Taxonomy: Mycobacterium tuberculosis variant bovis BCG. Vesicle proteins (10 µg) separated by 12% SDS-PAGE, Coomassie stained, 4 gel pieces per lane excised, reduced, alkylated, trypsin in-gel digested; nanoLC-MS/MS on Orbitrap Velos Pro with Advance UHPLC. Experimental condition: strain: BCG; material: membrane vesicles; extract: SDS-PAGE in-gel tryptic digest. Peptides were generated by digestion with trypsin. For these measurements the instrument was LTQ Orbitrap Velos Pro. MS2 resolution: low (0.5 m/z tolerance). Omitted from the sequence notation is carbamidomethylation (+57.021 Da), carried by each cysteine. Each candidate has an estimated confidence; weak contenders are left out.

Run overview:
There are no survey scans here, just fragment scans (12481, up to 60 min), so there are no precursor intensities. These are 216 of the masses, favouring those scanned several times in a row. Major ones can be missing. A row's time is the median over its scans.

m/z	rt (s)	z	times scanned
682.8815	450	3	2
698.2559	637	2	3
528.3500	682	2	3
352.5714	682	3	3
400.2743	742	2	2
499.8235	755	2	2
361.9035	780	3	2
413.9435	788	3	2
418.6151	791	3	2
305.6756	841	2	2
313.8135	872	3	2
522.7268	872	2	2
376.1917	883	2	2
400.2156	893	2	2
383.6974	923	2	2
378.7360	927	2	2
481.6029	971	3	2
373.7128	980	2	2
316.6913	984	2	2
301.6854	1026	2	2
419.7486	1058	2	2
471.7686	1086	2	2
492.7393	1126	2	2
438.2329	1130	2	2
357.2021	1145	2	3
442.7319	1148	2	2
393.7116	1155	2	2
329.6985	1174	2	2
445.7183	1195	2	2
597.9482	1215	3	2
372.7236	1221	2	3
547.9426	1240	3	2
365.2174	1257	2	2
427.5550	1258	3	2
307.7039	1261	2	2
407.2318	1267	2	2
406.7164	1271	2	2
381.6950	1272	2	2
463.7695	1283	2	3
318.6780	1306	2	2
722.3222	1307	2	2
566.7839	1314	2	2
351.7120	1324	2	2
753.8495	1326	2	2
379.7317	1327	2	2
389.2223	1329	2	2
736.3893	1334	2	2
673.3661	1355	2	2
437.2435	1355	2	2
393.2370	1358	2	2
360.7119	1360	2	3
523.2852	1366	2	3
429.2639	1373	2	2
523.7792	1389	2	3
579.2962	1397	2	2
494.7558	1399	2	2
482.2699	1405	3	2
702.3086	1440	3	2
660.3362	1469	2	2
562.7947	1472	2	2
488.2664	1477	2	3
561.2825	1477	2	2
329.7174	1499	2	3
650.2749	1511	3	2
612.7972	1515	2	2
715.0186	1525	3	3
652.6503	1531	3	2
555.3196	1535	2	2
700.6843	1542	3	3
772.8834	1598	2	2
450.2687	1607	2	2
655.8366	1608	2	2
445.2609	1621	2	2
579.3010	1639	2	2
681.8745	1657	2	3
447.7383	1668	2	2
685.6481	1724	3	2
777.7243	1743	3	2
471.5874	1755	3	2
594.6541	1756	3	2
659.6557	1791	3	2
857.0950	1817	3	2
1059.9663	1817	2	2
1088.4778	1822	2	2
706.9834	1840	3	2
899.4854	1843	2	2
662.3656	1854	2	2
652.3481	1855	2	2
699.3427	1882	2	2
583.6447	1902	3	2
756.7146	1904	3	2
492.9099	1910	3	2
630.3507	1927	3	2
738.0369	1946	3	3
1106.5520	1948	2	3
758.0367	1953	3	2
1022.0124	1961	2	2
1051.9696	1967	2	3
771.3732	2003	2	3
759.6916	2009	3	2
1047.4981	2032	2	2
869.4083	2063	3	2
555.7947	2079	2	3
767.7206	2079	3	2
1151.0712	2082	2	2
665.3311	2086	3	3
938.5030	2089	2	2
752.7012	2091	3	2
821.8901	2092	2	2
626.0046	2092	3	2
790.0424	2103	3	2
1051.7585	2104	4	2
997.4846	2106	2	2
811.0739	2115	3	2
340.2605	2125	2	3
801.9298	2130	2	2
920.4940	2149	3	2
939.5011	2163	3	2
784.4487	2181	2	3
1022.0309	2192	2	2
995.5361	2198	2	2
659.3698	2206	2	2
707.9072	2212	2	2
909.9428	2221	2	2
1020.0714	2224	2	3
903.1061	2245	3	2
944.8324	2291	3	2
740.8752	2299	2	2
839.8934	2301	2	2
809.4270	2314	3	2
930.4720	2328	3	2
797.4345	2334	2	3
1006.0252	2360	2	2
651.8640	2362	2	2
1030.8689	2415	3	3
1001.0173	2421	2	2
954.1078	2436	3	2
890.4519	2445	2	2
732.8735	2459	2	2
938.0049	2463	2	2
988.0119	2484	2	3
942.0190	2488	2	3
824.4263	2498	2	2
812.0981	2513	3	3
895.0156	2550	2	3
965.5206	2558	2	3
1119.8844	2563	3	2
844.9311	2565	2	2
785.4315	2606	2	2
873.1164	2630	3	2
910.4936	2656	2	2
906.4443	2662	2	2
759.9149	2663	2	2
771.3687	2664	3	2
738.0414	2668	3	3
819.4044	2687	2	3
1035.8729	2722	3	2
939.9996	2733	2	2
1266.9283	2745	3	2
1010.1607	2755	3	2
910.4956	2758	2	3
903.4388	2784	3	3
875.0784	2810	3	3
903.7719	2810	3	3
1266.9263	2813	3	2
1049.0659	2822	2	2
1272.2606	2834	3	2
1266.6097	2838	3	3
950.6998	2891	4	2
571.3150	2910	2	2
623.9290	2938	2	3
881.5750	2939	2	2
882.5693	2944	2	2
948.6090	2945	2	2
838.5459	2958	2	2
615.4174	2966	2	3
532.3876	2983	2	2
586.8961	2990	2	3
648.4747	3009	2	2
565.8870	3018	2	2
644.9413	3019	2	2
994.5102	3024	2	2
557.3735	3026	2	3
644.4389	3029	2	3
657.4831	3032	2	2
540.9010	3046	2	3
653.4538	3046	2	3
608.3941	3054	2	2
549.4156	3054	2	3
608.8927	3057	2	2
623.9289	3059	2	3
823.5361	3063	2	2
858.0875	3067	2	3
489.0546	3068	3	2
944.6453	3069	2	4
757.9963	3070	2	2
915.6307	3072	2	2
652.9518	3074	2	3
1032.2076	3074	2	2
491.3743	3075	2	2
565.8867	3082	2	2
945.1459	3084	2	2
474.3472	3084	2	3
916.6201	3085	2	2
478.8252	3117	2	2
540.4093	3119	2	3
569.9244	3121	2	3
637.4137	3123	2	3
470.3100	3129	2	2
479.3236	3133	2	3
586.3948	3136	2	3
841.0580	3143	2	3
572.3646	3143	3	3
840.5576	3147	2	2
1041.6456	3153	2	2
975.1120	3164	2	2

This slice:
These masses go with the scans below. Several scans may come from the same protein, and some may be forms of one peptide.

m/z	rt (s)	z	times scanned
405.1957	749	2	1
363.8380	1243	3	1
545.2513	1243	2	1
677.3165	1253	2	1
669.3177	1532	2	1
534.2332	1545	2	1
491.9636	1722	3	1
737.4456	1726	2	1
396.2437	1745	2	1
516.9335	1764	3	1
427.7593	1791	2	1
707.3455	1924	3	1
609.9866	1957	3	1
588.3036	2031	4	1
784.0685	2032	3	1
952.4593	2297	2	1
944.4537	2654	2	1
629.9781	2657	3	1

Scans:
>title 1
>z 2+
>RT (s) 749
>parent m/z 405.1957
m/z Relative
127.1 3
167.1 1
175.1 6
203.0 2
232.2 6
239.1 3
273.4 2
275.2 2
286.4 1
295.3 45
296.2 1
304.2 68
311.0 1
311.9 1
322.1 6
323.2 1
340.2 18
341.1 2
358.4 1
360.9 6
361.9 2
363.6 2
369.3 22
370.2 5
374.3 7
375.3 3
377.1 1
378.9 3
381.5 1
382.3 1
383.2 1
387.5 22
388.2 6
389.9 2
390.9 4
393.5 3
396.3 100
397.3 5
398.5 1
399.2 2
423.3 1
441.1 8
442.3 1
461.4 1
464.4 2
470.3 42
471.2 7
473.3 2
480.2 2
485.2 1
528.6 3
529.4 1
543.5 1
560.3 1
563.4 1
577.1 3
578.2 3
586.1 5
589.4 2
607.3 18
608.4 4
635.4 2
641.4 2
Sequence: AMHTHGR, very high, 99%
Peak labels:
232.2 → y2
295.3 → y5-H2O++
304.2 → y5++
322.1 → b3-H2O
340.2 → b3
369.3 → y3
370.2 → y3 iso1
396.3 → precursor-H2O++
470.3 → y4
471.2 → y4 iso1
589.4 → y5-H2O
607.3 → y5
608.4 → y5 iso1

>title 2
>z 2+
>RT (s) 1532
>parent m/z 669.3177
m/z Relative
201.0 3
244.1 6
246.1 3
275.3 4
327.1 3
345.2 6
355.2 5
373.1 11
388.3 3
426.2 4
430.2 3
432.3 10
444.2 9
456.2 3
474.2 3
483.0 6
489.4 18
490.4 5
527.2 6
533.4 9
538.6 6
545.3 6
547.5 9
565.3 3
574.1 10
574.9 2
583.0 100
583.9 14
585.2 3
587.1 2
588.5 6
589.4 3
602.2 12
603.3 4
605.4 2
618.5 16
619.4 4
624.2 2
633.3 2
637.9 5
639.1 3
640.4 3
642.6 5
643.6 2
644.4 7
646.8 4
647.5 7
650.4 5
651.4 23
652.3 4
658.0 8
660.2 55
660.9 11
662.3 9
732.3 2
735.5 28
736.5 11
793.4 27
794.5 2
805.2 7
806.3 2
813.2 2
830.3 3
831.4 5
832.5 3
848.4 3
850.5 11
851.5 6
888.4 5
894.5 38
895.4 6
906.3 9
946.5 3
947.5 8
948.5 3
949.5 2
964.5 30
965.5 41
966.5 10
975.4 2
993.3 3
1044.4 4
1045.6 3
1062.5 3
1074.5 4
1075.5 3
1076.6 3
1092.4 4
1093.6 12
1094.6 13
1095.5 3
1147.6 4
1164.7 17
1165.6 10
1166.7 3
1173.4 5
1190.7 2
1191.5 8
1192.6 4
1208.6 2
Sequence: GDAEATMETSVVK, very high, 99%
Peak labels:
244.1 → b3
246.1 → y2
355.2 → b4-H2O
373.1 → b4
426.2 → b5-H2O
432.3 → y4
444.2 → b5
527.2 → b6-H2O
533.4 → y5
545.3 → b6
583.0 → y11++
644.4 → y6-H2O
660.2 → precursor-H2O++
662.3 → y6
793.4 → y7
794.5 → y7 iso1
805.2 → b8
806.3 → b8 iso1
888.4 → b9-H2O
894.5 → y8
895.4 → y8 iso1
906.3 → b9
947.5 → y9-H2O
965.5 → y9
966.5 → y9 iso1
975.4 → b10-H2O
993.3 → b10
1074.5 → b11-H2O
1075.5 → b11-H2O iso1
1092.4 → b11
1094.6 → y10
1095.5 → y10 iso1
1147.6 → y11-H2O
1173.4 → b12-H2O
1191.5 → b12
1192.6 → b12 iso1

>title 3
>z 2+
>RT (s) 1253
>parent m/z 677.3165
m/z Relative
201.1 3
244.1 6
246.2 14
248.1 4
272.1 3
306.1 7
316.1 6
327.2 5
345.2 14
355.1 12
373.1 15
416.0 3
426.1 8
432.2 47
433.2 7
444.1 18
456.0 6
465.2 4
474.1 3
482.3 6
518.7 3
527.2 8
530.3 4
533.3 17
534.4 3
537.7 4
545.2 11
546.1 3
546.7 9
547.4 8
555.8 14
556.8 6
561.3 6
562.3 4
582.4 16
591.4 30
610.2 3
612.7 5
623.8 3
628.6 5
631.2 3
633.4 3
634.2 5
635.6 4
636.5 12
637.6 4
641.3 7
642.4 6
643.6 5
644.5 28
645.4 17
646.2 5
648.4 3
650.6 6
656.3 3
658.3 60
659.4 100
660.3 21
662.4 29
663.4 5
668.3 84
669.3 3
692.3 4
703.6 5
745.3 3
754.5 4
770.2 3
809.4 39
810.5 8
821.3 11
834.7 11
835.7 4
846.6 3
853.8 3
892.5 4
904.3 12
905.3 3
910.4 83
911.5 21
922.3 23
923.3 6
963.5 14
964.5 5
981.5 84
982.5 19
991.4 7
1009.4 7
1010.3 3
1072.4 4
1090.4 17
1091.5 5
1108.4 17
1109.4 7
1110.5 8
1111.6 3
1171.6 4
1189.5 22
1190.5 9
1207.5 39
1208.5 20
Compared with scan 2, this peptide measures about 16.00 Da heavier. The peaks in common include that scan's b3, b4, b5, b6, y2, y4, y5 and y6. Shifted by that mass: that scan's b8 to 821.3, b9 to 922.3, b10 to 1009.4, b11 to 1108.4, b12 to 1207.5.
Sequence: GDAEATM(+15.99)ETSVVK, very high, 99%
Peak labels:
244.1 → b3
246.2 → y2
345.2 → y3
355.1 → b4-H2O
373.1 → b4
426.1 → b5-H2O
432.2 → y4
433.2 → y4 iso1
444.1 → b5
527.2 → b6-H2O
533.3 → y5
534.4 → y5 iso1
545.2 → b6
546.1 → b6 iso1
546.7 → y10-H2O++
555.8 → y10++
582.4 → y11-H2O++
591.4 → y11++
662.4 → y6
663.4 → y6 iso1
668.3 → precursor-H2O++
692.3 → b7
809.4 → y7
810.5 → y7 iso1
821.3 → b8
904.3 → b9-H2O
905.3 → b9-H2O iso1
910.4 → y8
911.5 → y8 iso1
922.3 → b9
923.3 → b9 iso1
963.5 → y9-H2O
981.5 → y9
982.5 → y9 iso1
991.4 → b10-H2O
1009.4 → b10
1010.3 → b10 iso1
1090.4 → b11-H2O
1091.5 → b11-H2O iso1
1108.4 → b11
1109.4 → b11 iso1
1110.5 → y10
1111.6 → y10 iso1
1189.5 → b12-H2O
1190.5 → b12-H2O iso1
1207.5 → b12
1208.5 → b12 iso1

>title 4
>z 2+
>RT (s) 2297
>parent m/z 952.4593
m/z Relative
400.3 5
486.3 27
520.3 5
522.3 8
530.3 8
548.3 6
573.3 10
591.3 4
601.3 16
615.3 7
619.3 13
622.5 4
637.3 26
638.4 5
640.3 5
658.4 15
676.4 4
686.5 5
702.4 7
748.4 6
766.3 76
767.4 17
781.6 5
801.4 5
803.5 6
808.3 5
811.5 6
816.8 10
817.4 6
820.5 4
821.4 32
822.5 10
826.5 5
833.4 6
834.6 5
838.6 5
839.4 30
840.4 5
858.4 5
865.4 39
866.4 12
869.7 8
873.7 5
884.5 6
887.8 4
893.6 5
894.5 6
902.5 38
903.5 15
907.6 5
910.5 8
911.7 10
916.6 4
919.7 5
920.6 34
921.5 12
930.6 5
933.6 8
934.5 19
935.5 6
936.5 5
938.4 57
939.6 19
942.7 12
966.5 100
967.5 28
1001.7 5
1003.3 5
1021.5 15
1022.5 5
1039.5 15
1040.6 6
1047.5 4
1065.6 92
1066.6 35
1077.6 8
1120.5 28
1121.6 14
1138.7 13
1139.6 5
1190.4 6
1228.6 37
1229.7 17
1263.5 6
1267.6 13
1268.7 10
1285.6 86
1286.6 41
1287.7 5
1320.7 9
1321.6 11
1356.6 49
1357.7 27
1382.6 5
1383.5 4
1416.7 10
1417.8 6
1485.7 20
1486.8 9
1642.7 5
Sequence: TGLFEAGYVTVEDM(+15.99)LSR, very high, 99%
Peak labels:
520.3 → a5
522.3 → y4
530.3 → b5-H2O
548.3 → b5
591.3 → a6
601.3 → b6-H2O
619.3 → b6
637.3 → y5
638.4 → y5 iso1
658.4 → b7-H2O
676.4 → b7
748.4 → y6-H2O
766.3 → y6
767.4 → y6 iso1
821.4 → b8-H2O
822.5 → b8-H2O iso1
839.4 → b8
840.4 → b8 iso1
865.4 → y7
866.4 → y7 iso1
910.5 → a9
938.4 → b9
939.6 → b9 iso1
966.5 → y8
967.5 → y8 iso1
1021.5 → b10-H2O
1022.5 → b10-H2O iso1
1039.5 → b10
1040.6 → b10 iso1
1047.5 → y9-H2O
1065.6 → y9
1066.6 → y9 iso1
1120.5 → b11-H2O
1121.6 → b11-H2O iso1
1138.7 → b11
1139.6 → b11 iso1
1228.6 → y10
1229.7 → y10 iso1
1267.6 → b12
1268.7 → b12 iso1
1285.6 → y11
1286.6 → y11 iso1
1356.6 → y12
1357.7 → y12 iso1
1382.6 → b13
1383.5 → b13 iso1
1485.7 → y13
1486.8 → y13 iso1
1642.7 → b15

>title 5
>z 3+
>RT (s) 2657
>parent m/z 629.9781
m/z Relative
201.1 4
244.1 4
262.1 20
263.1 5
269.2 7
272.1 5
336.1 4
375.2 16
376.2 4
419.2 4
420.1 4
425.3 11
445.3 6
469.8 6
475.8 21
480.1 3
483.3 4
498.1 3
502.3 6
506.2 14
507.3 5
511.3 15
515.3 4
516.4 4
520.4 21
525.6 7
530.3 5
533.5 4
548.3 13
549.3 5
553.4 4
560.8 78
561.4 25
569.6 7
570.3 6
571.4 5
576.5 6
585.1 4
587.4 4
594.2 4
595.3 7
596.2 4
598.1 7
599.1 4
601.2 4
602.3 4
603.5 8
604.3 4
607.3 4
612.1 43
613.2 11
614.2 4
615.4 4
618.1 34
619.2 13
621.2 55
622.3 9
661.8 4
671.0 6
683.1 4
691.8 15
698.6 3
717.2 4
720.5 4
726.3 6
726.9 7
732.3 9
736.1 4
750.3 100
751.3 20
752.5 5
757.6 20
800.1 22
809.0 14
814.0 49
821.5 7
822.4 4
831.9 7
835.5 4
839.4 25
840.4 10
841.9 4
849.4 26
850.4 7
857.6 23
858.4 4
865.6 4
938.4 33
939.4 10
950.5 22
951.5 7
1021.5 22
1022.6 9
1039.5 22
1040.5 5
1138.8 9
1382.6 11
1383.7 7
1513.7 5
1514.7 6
Compared with scan 4, this peptide measures about 15.99 Da lighter. Shared peaks include scan 4's b5, b8, b9, b10 and b13. Shifted by that mass: scan 4's y4 to 506.2, y5 to 621.2, y6 to 750.3, y7 to 849.4, y8 to 950.5.
Sequence: TGLFEAGYVTVEDMLSR, very high, 99%
Peak labels:
262.1 → y2
272.1 → b3
375.2 → y3
376.2 → y3 iso1
419.2 → b4
425.3 → y7++
469.8 → b9++
475.8 → y8++
506.2 → y4
507.3 → y4 iso1
511.3 → b10-H2O++
520.4 → b10++
530.3 → b5-H2O
548.3 → b5
549.3 → b5 iso1
560.8 → b11-H2O++
601.2 → b6-H2O
604.3 → y5-NH3
621.2 → y5
622.3 → y5 iso1
671.0 → y12++
691.8 → b13++
732.3 → y6-H2O
750.3 → y6
751.3 → y6 iso1
757.6 → b14++
809.0 → y14++
814.0 → b15++
839.4 → b8
840.4 → b8 iso1
849.4 → y7
850.4 → y7 iso1
857.6 → b16++
865.6 → y15++
938.4 → b9
939.4 → b9 iso1
950.5 → y8
951.5 → y8 iso1
1021.5 → b10-H2O
1022.6 → b10-H2O iso1
1039.5 → b10
1040.5 → b10 iso1
1382.6 → b13
1383.7 → b13 iso1
1513.7 → b14
1514.7 → b14 iso1

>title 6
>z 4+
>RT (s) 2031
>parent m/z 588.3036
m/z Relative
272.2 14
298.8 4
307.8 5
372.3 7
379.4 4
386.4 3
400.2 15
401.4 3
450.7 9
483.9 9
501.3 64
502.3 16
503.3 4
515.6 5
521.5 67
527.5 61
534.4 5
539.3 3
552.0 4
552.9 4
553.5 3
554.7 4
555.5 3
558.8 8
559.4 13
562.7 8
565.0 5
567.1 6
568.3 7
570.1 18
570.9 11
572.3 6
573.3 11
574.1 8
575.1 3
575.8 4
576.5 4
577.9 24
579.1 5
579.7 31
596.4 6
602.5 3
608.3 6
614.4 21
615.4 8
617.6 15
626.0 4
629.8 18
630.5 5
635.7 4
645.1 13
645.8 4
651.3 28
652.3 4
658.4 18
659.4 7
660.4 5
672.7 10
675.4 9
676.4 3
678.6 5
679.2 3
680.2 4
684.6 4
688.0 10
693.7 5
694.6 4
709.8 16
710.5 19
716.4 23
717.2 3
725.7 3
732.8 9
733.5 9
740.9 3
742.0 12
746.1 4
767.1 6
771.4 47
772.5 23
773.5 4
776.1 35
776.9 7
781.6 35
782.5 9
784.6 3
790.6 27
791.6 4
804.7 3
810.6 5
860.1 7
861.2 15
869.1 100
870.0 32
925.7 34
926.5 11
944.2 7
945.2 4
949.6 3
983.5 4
Sequence: GFLKPDLPDVDHDTWLTQPR, very high, 99%
Peak labels:
272.2 → y2
400.2 → y3
401.4 → y3 iso1
501.3 → y4
502.3 → y4 iso1
527.5 → y13+++
579.7 → b15+++
596.4 → y5-H2O
614.4 → y5
615.4 → y5 iso1
617.6 → b16+++
651.3 → b17+++
658.4 → b6
659.4 → b6 iso1
675.4 → y11-H2O++
716.4 → b13-H2O++ or y18+++
742.0 → y12++
771.4 → b7
772.5 → b7 iso1
776.1 → b14++
790.6 → y13++
869.1 → b15++
925.7 → b16++
983.5 → b9

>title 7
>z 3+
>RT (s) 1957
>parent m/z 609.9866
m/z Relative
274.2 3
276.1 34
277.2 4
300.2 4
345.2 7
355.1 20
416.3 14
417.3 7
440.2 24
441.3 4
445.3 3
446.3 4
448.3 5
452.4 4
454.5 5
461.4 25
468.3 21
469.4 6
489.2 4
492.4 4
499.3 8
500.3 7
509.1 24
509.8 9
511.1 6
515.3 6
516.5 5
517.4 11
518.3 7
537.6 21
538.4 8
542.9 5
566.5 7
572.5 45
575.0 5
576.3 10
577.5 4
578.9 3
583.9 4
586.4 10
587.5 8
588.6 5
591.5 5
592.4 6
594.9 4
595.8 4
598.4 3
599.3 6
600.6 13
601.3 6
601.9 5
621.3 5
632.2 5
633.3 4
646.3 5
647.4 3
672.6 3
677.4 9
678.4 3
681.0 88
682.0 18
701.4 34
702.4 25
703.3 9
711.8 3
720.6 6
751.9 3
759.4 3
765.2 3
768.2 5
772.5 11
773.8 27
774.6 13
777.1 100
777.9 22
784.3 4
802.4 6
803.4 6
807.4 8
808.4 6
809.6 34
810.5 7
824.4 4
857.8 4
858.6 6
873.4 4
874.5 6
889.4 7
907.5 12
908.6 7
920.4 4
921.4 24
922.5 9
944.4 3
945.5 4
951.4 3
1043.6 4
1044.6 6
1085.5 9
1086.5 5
Sequence: LPAWPDKVPFTQGDTR, very high, 99%
Peak labels:
276.1 → y2
440.2 → a4
461.4 → y8++
468.3 → b4
469.4 → b4 iso1
572.5 → y15+++
576.3 → y5
677.4 → y6
678.4 → y6 iso1
681.0 → y12++
773.8 → y13++
777.1 → b14++
809.6 → y14++
824.4 → y7
907.5 → b8
908.6 → b8 iso1
921.4 → y8
922.5 → y8 iso1

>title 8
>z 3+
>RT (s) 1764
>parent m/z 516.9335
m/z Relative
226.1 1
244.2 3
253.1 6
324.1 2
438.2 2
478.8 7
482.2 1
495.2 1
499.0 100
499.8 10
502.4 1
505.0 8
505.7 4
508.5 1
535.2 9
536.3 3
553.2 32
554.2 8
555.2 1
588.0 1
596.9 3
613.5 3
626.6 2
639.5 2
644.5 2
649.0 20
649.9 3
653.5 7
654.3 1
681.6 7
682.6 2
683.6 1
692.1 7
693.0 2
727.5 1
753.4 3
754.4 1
Sequence: DHANDLRPSWLPK, very high, 99%
Peak labels:
244.2 → y2
253.1 → b2
438.2 → b4
499.0 → y8++
535.2 → b5-H2O
536.3 → b5-H2O iso1
553.2 → b5
554.2 → b5 iso1
596.9 → b10++
613.5 → y10++
649.0 → y11++
653.5 → b11++

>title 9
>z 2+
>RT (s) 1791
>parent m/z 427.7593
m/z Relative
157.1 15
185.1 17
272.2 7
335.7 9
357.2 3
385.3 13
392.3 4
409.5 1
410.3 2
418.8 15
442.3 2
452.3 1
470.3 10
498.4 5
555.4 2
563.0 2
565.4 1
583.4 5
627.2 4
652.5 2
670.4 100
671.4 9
Sequence: ALN(+0.98)GLLPR, very high, 99%
Peak labels:
157.1 → y1-H2O or a2
185.1 → b2
335.7 → y6++
357.2 → b4
385.3 → y3
392.3 → y7++
418.8 → precursor-H2O++
452.3 → b5-H2O
470.3 → b5
498.4 → y4
565.4 → b6-H2O
583.4 → b6
670.4 → y6
671.4 → y6 iso1

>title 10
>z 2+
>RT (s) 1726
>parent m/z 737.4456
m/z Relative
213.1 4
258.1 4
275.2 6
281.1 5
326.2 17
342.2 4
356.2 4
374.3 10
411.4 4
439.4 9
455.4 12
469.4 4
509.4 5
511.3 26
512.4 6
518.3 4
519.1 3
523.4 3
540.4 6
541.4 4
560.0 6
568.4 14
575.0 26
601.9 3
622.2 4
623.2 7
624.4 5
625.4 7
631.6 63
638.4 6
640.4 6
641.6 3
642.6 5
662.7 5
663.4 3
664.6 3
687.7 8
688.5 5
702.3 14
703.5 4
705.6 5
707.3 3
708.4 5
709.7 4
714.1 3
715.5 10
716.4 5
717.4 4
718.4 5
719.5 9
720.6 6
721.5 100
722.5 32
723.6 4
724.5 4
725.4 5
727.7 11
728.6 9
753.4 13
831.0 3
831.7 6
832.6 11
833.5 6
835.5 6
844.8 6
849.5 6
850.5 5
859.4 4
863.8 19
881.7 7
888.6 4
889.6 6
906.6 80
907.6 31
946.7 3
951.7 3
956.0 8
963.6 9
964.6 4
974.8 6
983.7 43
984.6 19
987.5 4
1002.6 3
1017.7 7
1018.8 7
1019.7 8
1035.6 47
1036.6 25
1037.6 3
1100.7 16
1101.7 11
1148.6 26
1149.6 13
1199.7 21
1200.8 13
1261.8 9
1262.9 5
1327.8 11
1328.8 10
Sequence: VIILEGQPIHVQK, very high, 99%
Peak labels:
213.1 → b2
258.1 → y2-NH3
275.2 → y2
326.2 → b3
356.2 → y3-H2O
374.3 → y3
411.4 → a4
439.4 → b4
511.3 → y4
512.4 → y4 iso1
518.3 → y9++
540.4 → a5
568.4 → b5
575.0 → y10++
624.4 → y5
625.4 → b6
631.6 → y11++
721.5 → y6
722.5 → y6 iso1
753.4 → b7
832.6 → b8-H2O
849.5 → y7
850.5 → b8
889.6 → y8-NH3
906.6 → y8
907.6 → y8 iso1
963.6 → b9
964.6 → b9 iso1
1035.6 → y9
1036.6 → y9 iso1
1100.7 → b10
1101.7 → b10 iso1
1148.6 → y10
1149.6 → y10 iso1
1199.7 → b11
1200.8 → b11 iso1
1261.8 → y11
1262.9 → y11 iso1
1327.8 → b12
1328.8 → b12 iso1

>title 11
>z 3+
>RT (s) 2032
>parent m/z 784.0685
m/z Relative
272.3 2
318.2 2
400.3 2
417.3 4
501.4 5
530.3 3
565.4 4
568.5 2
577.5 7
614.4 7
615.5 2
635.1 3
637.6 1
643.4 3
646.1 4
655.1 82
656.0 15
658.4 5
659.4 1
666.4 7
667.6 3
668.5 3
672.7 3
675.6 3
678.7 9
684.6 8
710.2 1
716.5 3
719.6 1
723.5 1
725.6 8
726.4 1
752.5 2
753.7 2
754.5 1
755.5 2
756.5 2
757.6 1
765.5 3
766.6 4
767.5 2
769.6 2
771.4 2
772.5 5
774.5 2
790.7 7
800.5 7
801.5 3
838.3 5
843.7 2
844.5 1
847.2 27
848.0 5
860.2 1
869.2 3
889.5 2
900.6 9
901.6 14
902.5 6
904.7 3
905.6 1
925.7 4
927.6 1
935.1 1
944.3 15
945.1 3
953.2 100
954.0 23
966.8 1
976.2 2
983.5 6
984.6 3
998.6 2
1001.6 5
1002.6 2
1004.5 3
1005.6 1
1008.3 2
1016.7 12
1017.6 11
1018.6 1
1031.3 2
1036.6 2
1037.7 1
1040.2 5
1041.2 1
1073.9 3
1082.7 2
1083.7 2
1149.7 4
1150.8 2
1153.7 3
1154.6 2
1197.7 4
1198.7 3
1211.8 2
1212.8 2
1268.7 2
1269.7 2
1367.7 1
Same neutral mass as scan 6, in a different charge state and at about the same time. The peaks in common include that scan's b6, b9, b15++, b16++, y2, y4, y5 and y13++.
Sequence: GFLKPDLPDVDHDTWLTQPR, very high, 99%
Peak labels:
272.3 → y2
318.2 → b3
501.4 → y4
614.4 → y5
615.5 → y5 iso1
658.4 → b6
659.4 → b6 iso1
678.7 → y17+++
684.6 → y11++
725.6 → b13++
790.7 → y13++
800.5 → y6
801.5 → y6 iso1
847.2 → y14++
869.2 → b15++
901.6 → y7
902.5 → y7 iso1
904.7 → y15++
925.7 → b16++
944.3 → y16-H2O++
953.2 → y16++
976.2 → b17++
983.5 → b9
984.6 → b9 iso1
998.6 → y8-H2O
1016.7 → y8
1040.2 → b18++
1153.7 → y9
1154.6 → y9 iso1
1197.7 → b11
1198.7 → b11 iso1
1268.7 → y10
1269.7 → y10 iso1
1367.7 → y11

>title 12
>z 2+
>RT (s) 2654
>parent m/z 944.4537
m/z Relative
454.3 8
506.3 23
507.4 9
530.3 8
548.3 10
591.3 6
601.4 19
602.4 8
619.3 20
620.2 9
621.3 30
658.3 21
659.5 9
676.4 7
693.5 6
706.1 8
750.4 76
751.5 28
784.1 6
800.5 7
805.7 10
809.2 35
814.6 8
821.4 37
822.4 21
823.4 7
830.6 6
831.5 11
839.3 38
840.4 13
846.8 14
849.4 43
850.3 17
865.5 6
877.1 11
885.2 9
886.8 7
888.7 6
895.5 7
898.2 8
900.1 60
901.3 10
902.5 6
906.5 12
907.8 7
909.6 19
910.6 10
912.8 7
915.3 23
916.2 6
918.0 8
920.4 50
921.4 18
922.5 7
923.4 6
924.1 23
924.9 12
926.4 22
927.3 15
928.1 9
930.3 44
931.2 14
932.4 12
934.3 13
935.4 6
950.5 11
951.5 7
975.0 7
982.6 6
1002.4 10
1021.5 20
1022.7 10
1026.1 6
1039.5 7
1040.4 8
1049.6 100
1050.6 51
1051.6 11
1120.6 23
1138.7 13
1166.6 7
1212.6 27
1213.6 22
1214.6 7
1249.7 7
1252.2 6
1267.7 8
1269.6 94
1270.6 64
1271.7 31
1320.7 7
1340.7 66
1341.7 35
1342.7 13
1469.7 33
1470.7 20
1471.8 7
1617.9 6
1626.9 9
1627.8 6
Same neutral mass as scan 5, at another charge and at about the same time. Recurring here: scan 5's b10, y4, y5, y6, y7, y8, y14++ and y15++.
Sequence: TGLFEAGYVTVEDMLSR, high, 90%
Peak labels:
506.3 → y4
507.4 → y4 iso1
530.3 → b5-H2O
548.3 → b5
591.3 → a6
601.4 → b6-H2O
602.4 → b6-H2O iso1
619.3 → b6
620.2 → b6 iso1
621.3 → y5
658.3 → b7-H2O
659.5 → b7-H2O iso1
676.4 → b7
750.4 → y6
751.5 → y6 iso1
809.2 → y14++
821.4 → b8-H2O
822.4 → b8-H2O iso1
839.3 → b8
840.4 → b8 iso1
849.4 → y7
850.3 → y7 iso1
865.5 → y15++
920.4 → b9-H2O
921.4 → b9-H2O iso1
950.5 → y8
951.5 → y8 iso1
1021.5 → b10-H2O
1022.7 → b10-H2O iso1
1039.5 → b10
1049.6 → y9
1050.6 → y9 iso1
1120.6 → b11-H2O
1138.7 → b11
1212.6 → y10
1213.6 → y10 iso1
1249.7 → b12-H2O
1267.7 → b12
1269.6 → y11
1270.6 → y11 iso1
1340.7 → y12
1341.7 → y12 iso1
1469.7 → y13
1470.7 → y13 iso1
1626.9 → b15
1627.8 → b15 iso1

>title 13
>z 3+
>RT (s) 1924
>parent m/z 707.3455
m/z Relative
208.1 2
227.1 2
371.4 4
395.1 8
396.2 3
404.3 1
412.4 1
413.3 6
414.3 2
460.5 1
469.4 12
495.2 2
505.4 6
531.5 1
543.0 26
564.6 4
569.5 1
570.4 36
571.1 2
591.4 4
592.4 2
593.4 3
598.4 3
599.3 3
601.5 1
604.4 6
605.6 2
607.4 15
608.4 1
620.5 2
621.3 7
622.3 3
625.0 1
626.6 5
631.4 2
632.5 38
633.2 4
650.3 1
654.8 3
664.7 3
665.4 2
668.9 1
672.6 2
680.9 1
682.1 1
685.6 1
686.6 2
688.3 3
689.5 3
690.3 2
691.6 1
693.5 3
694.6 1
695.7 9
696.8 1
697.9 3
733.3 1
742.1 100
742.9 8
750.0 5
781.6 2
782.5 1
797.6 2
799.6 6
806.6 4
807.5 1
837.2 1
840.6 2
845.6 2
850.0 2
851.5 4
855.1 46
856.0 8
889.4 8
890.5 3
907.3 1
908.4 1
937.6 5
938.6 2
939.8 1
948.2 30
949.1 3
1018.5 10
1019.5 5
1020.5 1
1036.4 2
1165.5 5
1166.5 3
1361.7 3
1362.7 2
Sequence: QPWPEPGDEFPVHVTTQR, very high, 99%
Peak labels:
371.4 → y6++
395.1 → b3-NH3
396.2 → b3-NH3 iso1
469.4 → y8++
505.4 → y4
543.0 → y9++
570.4 → y15+++
598.4 → y10-H2O++
604.4 → y5
605.6 → y5 iso1
607.4 → y10++
621.3 → b5-NH3
622.3 → b5-NH3 iso1
632.5 → y16+++
693.5 → y12++
742.1 → y13++
750.0 → b13-H2O++
799.6 → b14-H2O++
806.6 → y14++
855.1 → y15++
889.4 → b8-H2O
937.6 → y8
938.6 → y8 iso1
948.2 → y16++
1018.5 → b9-H2O
1019.5 → b9-H2O iso1
1165.5 → b10-H2O
1361.7 → b12-H2O
1362.7 → b12-H2O iso1

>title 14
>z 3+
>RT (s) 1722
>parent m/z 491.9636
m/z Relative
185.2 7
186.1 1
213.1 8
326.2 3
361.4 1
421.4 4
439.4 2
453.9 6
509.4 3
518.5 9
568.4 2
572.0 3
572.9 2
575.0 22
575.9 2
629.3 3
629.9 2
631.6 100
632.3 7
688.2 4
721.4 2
Same neutral mass as scan 10, at another charge and at about the same time. Shared peaks include that scan's b2, b3, b4, b5, y6, y9++, y10++ and y11++.
Sequence: VIILEGQPIHVQK, very high, 99%
Peak labels:
185.2 → a2
213.1 → b2
326.2 → b3
439.4 → b4
453.9 → y8++
509.4 → y9-H2O++
518.5 → y9++
568.4 → b5
575.0 → y10++
631.6 → y11++
688.2 → y12++
721.4 → y6

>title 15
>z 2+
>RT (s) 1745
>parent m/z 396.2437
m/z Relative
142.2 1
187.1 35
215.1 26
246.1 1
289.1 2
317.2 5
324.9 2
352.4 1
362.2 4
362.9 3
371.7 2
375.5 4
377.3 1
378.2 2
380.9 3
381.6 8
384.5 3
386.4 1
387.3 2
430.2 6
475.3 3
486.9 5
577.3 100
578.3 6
Sequence: TIFLAAR, very high, 99%
Peak labels:
187.1 → a2
215.1 → b2
246.1 → y2
317.2 → y3
362.2 → b3
387.3 → precursor-H2O++
430.2 → y4
475.3 → b4
577.3 → y5
578.3 → y5 iso1

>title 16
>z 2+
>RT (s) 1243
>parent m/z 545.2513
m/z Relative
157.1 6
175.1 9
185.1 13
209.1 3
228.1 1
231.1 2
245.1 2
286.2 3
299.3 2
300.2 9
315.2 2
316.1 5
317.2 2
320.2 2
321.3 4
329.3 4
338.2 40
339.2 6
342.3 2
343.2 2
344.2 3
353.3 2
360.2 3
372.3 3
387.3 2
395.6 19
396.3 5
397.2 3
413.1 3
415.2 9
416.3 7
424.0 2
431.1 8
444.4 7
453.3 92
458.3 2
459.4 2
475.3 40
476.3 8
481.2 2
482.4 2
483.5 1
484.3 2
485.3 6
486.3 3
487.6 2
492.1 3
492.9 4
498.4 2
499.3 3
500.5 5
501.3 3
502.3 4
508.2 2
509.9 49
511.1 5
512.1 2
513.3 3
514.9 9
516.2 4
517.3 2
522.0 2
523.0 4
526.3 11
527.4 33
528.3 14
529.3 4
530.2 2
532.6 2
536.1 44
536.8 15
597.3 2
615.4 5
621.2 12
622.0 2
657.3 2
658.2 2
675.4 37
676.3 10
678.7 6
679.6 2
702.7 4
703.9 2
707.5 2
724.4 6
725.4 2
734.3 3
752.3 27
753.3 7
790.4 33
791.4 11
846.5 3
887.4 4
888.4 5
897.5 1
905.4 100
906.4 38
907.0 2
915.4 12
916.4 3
Sequence: ALDDEAHYR, very high, 99%
Peak labels:
175.1 → y1
185.1 → b2
300.2 → b3
321.3 → y2-NH3
338.2 → y2
395.6 → y6++
415.2 → b4
453.3 → y7++
475.3 → y3
476.3 → y3 iso1
509.9 → y8++
526.3 → b5-H2O
536.1 → precursor-H2O++
597.3 → b6-H2O
615.4 → b6
657.3 → y5-H2O
675.4 → y5
676.3 → y5 iso1
724.4 → a7
734.3 → b7-H2O
752.3 → b7
753.3 → b7 iso1
790.4 → y6
791.4 → y6 iso1
888.4 → y7-NH3
905.4 → y7
906.4 → y7 iso1
915.4 → b8
916.4 → b8 iso1

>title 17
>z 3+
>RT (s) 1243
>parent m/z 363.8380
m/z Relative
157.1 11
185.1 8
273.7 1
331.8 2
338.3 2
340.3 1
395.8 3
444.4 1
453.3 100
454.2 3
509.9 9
Same neutral mass as scan 16, at another charge and at about the same time. Shared peaks include that scan's b2, y6++, y7++ and y8++.
Sequence: ALDDEAHYR, very high, 99%
Peak labels:
157.1 → a2 or y1-H2O
185.1 → b2
395.8 → y6++
453.3 → y7++
509.9 → y8++

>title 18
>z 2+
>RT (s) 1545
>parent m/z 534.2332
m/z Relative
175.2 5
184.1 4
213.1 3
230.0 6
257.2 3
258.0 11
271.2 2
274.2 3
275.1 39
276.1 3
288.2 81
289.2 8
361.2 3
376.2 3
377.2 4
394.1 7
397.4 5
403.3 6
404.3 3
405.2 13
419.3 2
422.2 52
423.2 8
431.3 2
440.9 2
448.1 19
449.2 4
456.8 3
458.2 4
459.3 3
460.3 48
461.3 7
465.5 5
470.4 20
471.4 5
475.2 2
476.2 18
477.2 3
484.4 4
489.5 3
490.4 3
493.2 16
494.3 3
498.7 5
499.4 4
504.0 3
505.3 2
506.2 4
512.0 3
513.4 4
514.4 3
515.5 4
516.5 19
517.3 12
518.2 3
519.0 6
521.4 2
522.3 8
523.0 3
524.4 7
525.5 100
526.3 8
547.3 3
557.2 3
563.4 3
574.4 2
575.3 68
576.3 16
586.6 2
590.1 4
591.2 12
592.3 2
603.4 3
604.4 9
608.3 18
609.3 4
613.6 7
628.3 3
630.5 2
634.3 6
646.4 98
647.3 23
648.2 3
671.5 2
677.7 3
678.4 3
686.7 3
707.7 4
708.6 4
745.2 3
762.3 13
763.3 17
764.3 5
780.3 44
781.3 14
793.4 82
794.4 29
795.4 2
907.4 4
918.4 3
Sequence: CNFADGDLR, very high, 99%
Peak labels:
175.2 → y1
257.2 → b2-H2O
258.0 → b2-NH3
271.2 → y2-NH3
275.1 → b2
288.2 → y2
394.1 → a3
403.3 → y3
405.2 → b3-NH3
422.2 → b3
423.2 → b3 iso1
460.3 → y4
461.3 → y4 iso1
475.2 → b4-H2O
476.2 → b4-NH3
477.2 → b4-NH3 iso1
493.2 → b4
494.3 → b4 iso1
525.5 → precursor-H2O++
575.3 → y5
576.3 → y5 iso1
591.2 → b5-NH3
592.3 → b5-NH3 iso1
608.3 → b5
609.3 → b5 iso1
646.4 → y6
647.3 → y6 iso1
762.3 → b7-H2O
763.3 → b7-NH3
764.3 → b7-NH3 iso1
780.3 → b7
781.3 → b7 iso1
793.4 → y7
794.4 → y7 iso1
907.4 → y8

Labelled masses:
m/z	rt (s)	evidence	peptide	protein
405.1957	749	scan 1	AMHTHGR	Conserved membrane protein of uncharacterized function (A0A0E7YMX5)
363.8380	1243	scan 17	ALDDEAHYR	Conserved membrane protein of uncharacterized function (A0A0E7YMX5)
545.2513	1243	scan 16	ALDDEAHYR	Conserved membrane protein of uncharacterized function (A0A0E7YMX5)
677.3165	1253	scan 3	GDAEATM(+15.99)ETSVVK	Conserved membrane protein of uncharacterized function (A0A0E7YMX5)
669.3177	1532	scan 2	GDAEATMETSVVK	Conserved membrane protein of uncharacterized function (A0A0E7YMX5)
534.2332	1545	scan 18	CNFADGDLR	Conserved membrane protein of uncharacterized function (A0A0E7YMX5)
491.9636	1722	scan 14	VIILEGQPIHVQK	Conserved membrane protein of uncharacterized function (A0A0E7YMX5)
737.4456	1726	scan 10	VIILEGQPIHVQK	Conserved membrane protein of uncharacterized function (A0A0E7YMX5)
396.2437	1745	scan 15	TIFLAAR	Conserved membrane protein of uncharacterized function (A0A0E7YMX5)
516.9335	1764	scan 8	DHANDLRPSWLPK	Conserved membrane protein of uncharacterized function (A0A0E7YMX5)
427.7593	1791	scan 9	ALN(+0.98)GLLPR	Conserved membrane protein of uncharacterized function (A0A0E7YMX5)
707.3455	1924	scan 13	QPWPEPGDEFPVHVTTQR	Conserved membrane protein of uncharacterized function (A0A0E7YMX5)
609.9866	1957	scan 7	LPAWPDKVPFTQGDTR	Conserved membrane protein of uncharacterized function (A0A0E7YMX5)
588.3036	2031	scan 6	GFLKPDLPDVDHDTWLTQPR	Conserved membrane protein of uncharacterized function (A0A0E7YMX5)
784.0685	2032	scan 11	GFLKPDLPDVDHDTWLTQPR	Conserved membrane protein of uncharacterized function (A0A0E7YMX5)
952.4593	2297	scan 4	TGLFEAGYVTVEDM(+15.99)LSR	Conserved membrane protein of uncharacterized function (A0A0E7YMX5)
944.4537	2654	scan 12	TGLFEAGYVTVEDMLSR	Conserved membrane protein of uncharacterized function (A0A0E7YMX5)
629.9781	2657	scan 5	TGLFEAGYVTVEDMLSR	Conserved membrane protein of uncharacterized function (A0A0E7YMX5)

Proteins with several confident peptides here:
- Scans 1, 2, 3, 4, 5, 6, 7, 8, 9, 10, 11, 12, 13, 14, 15, 16, 17 and 18: 12 peptides of Conserved membrane protein of uncharacterized function (A4S10_01514, A0A0E7YMX5). These scans cover residues 2-21, 128-143, 205-211, 282-294, 419-431, 461-484, 518-539 and 549-583 of its 589 residues.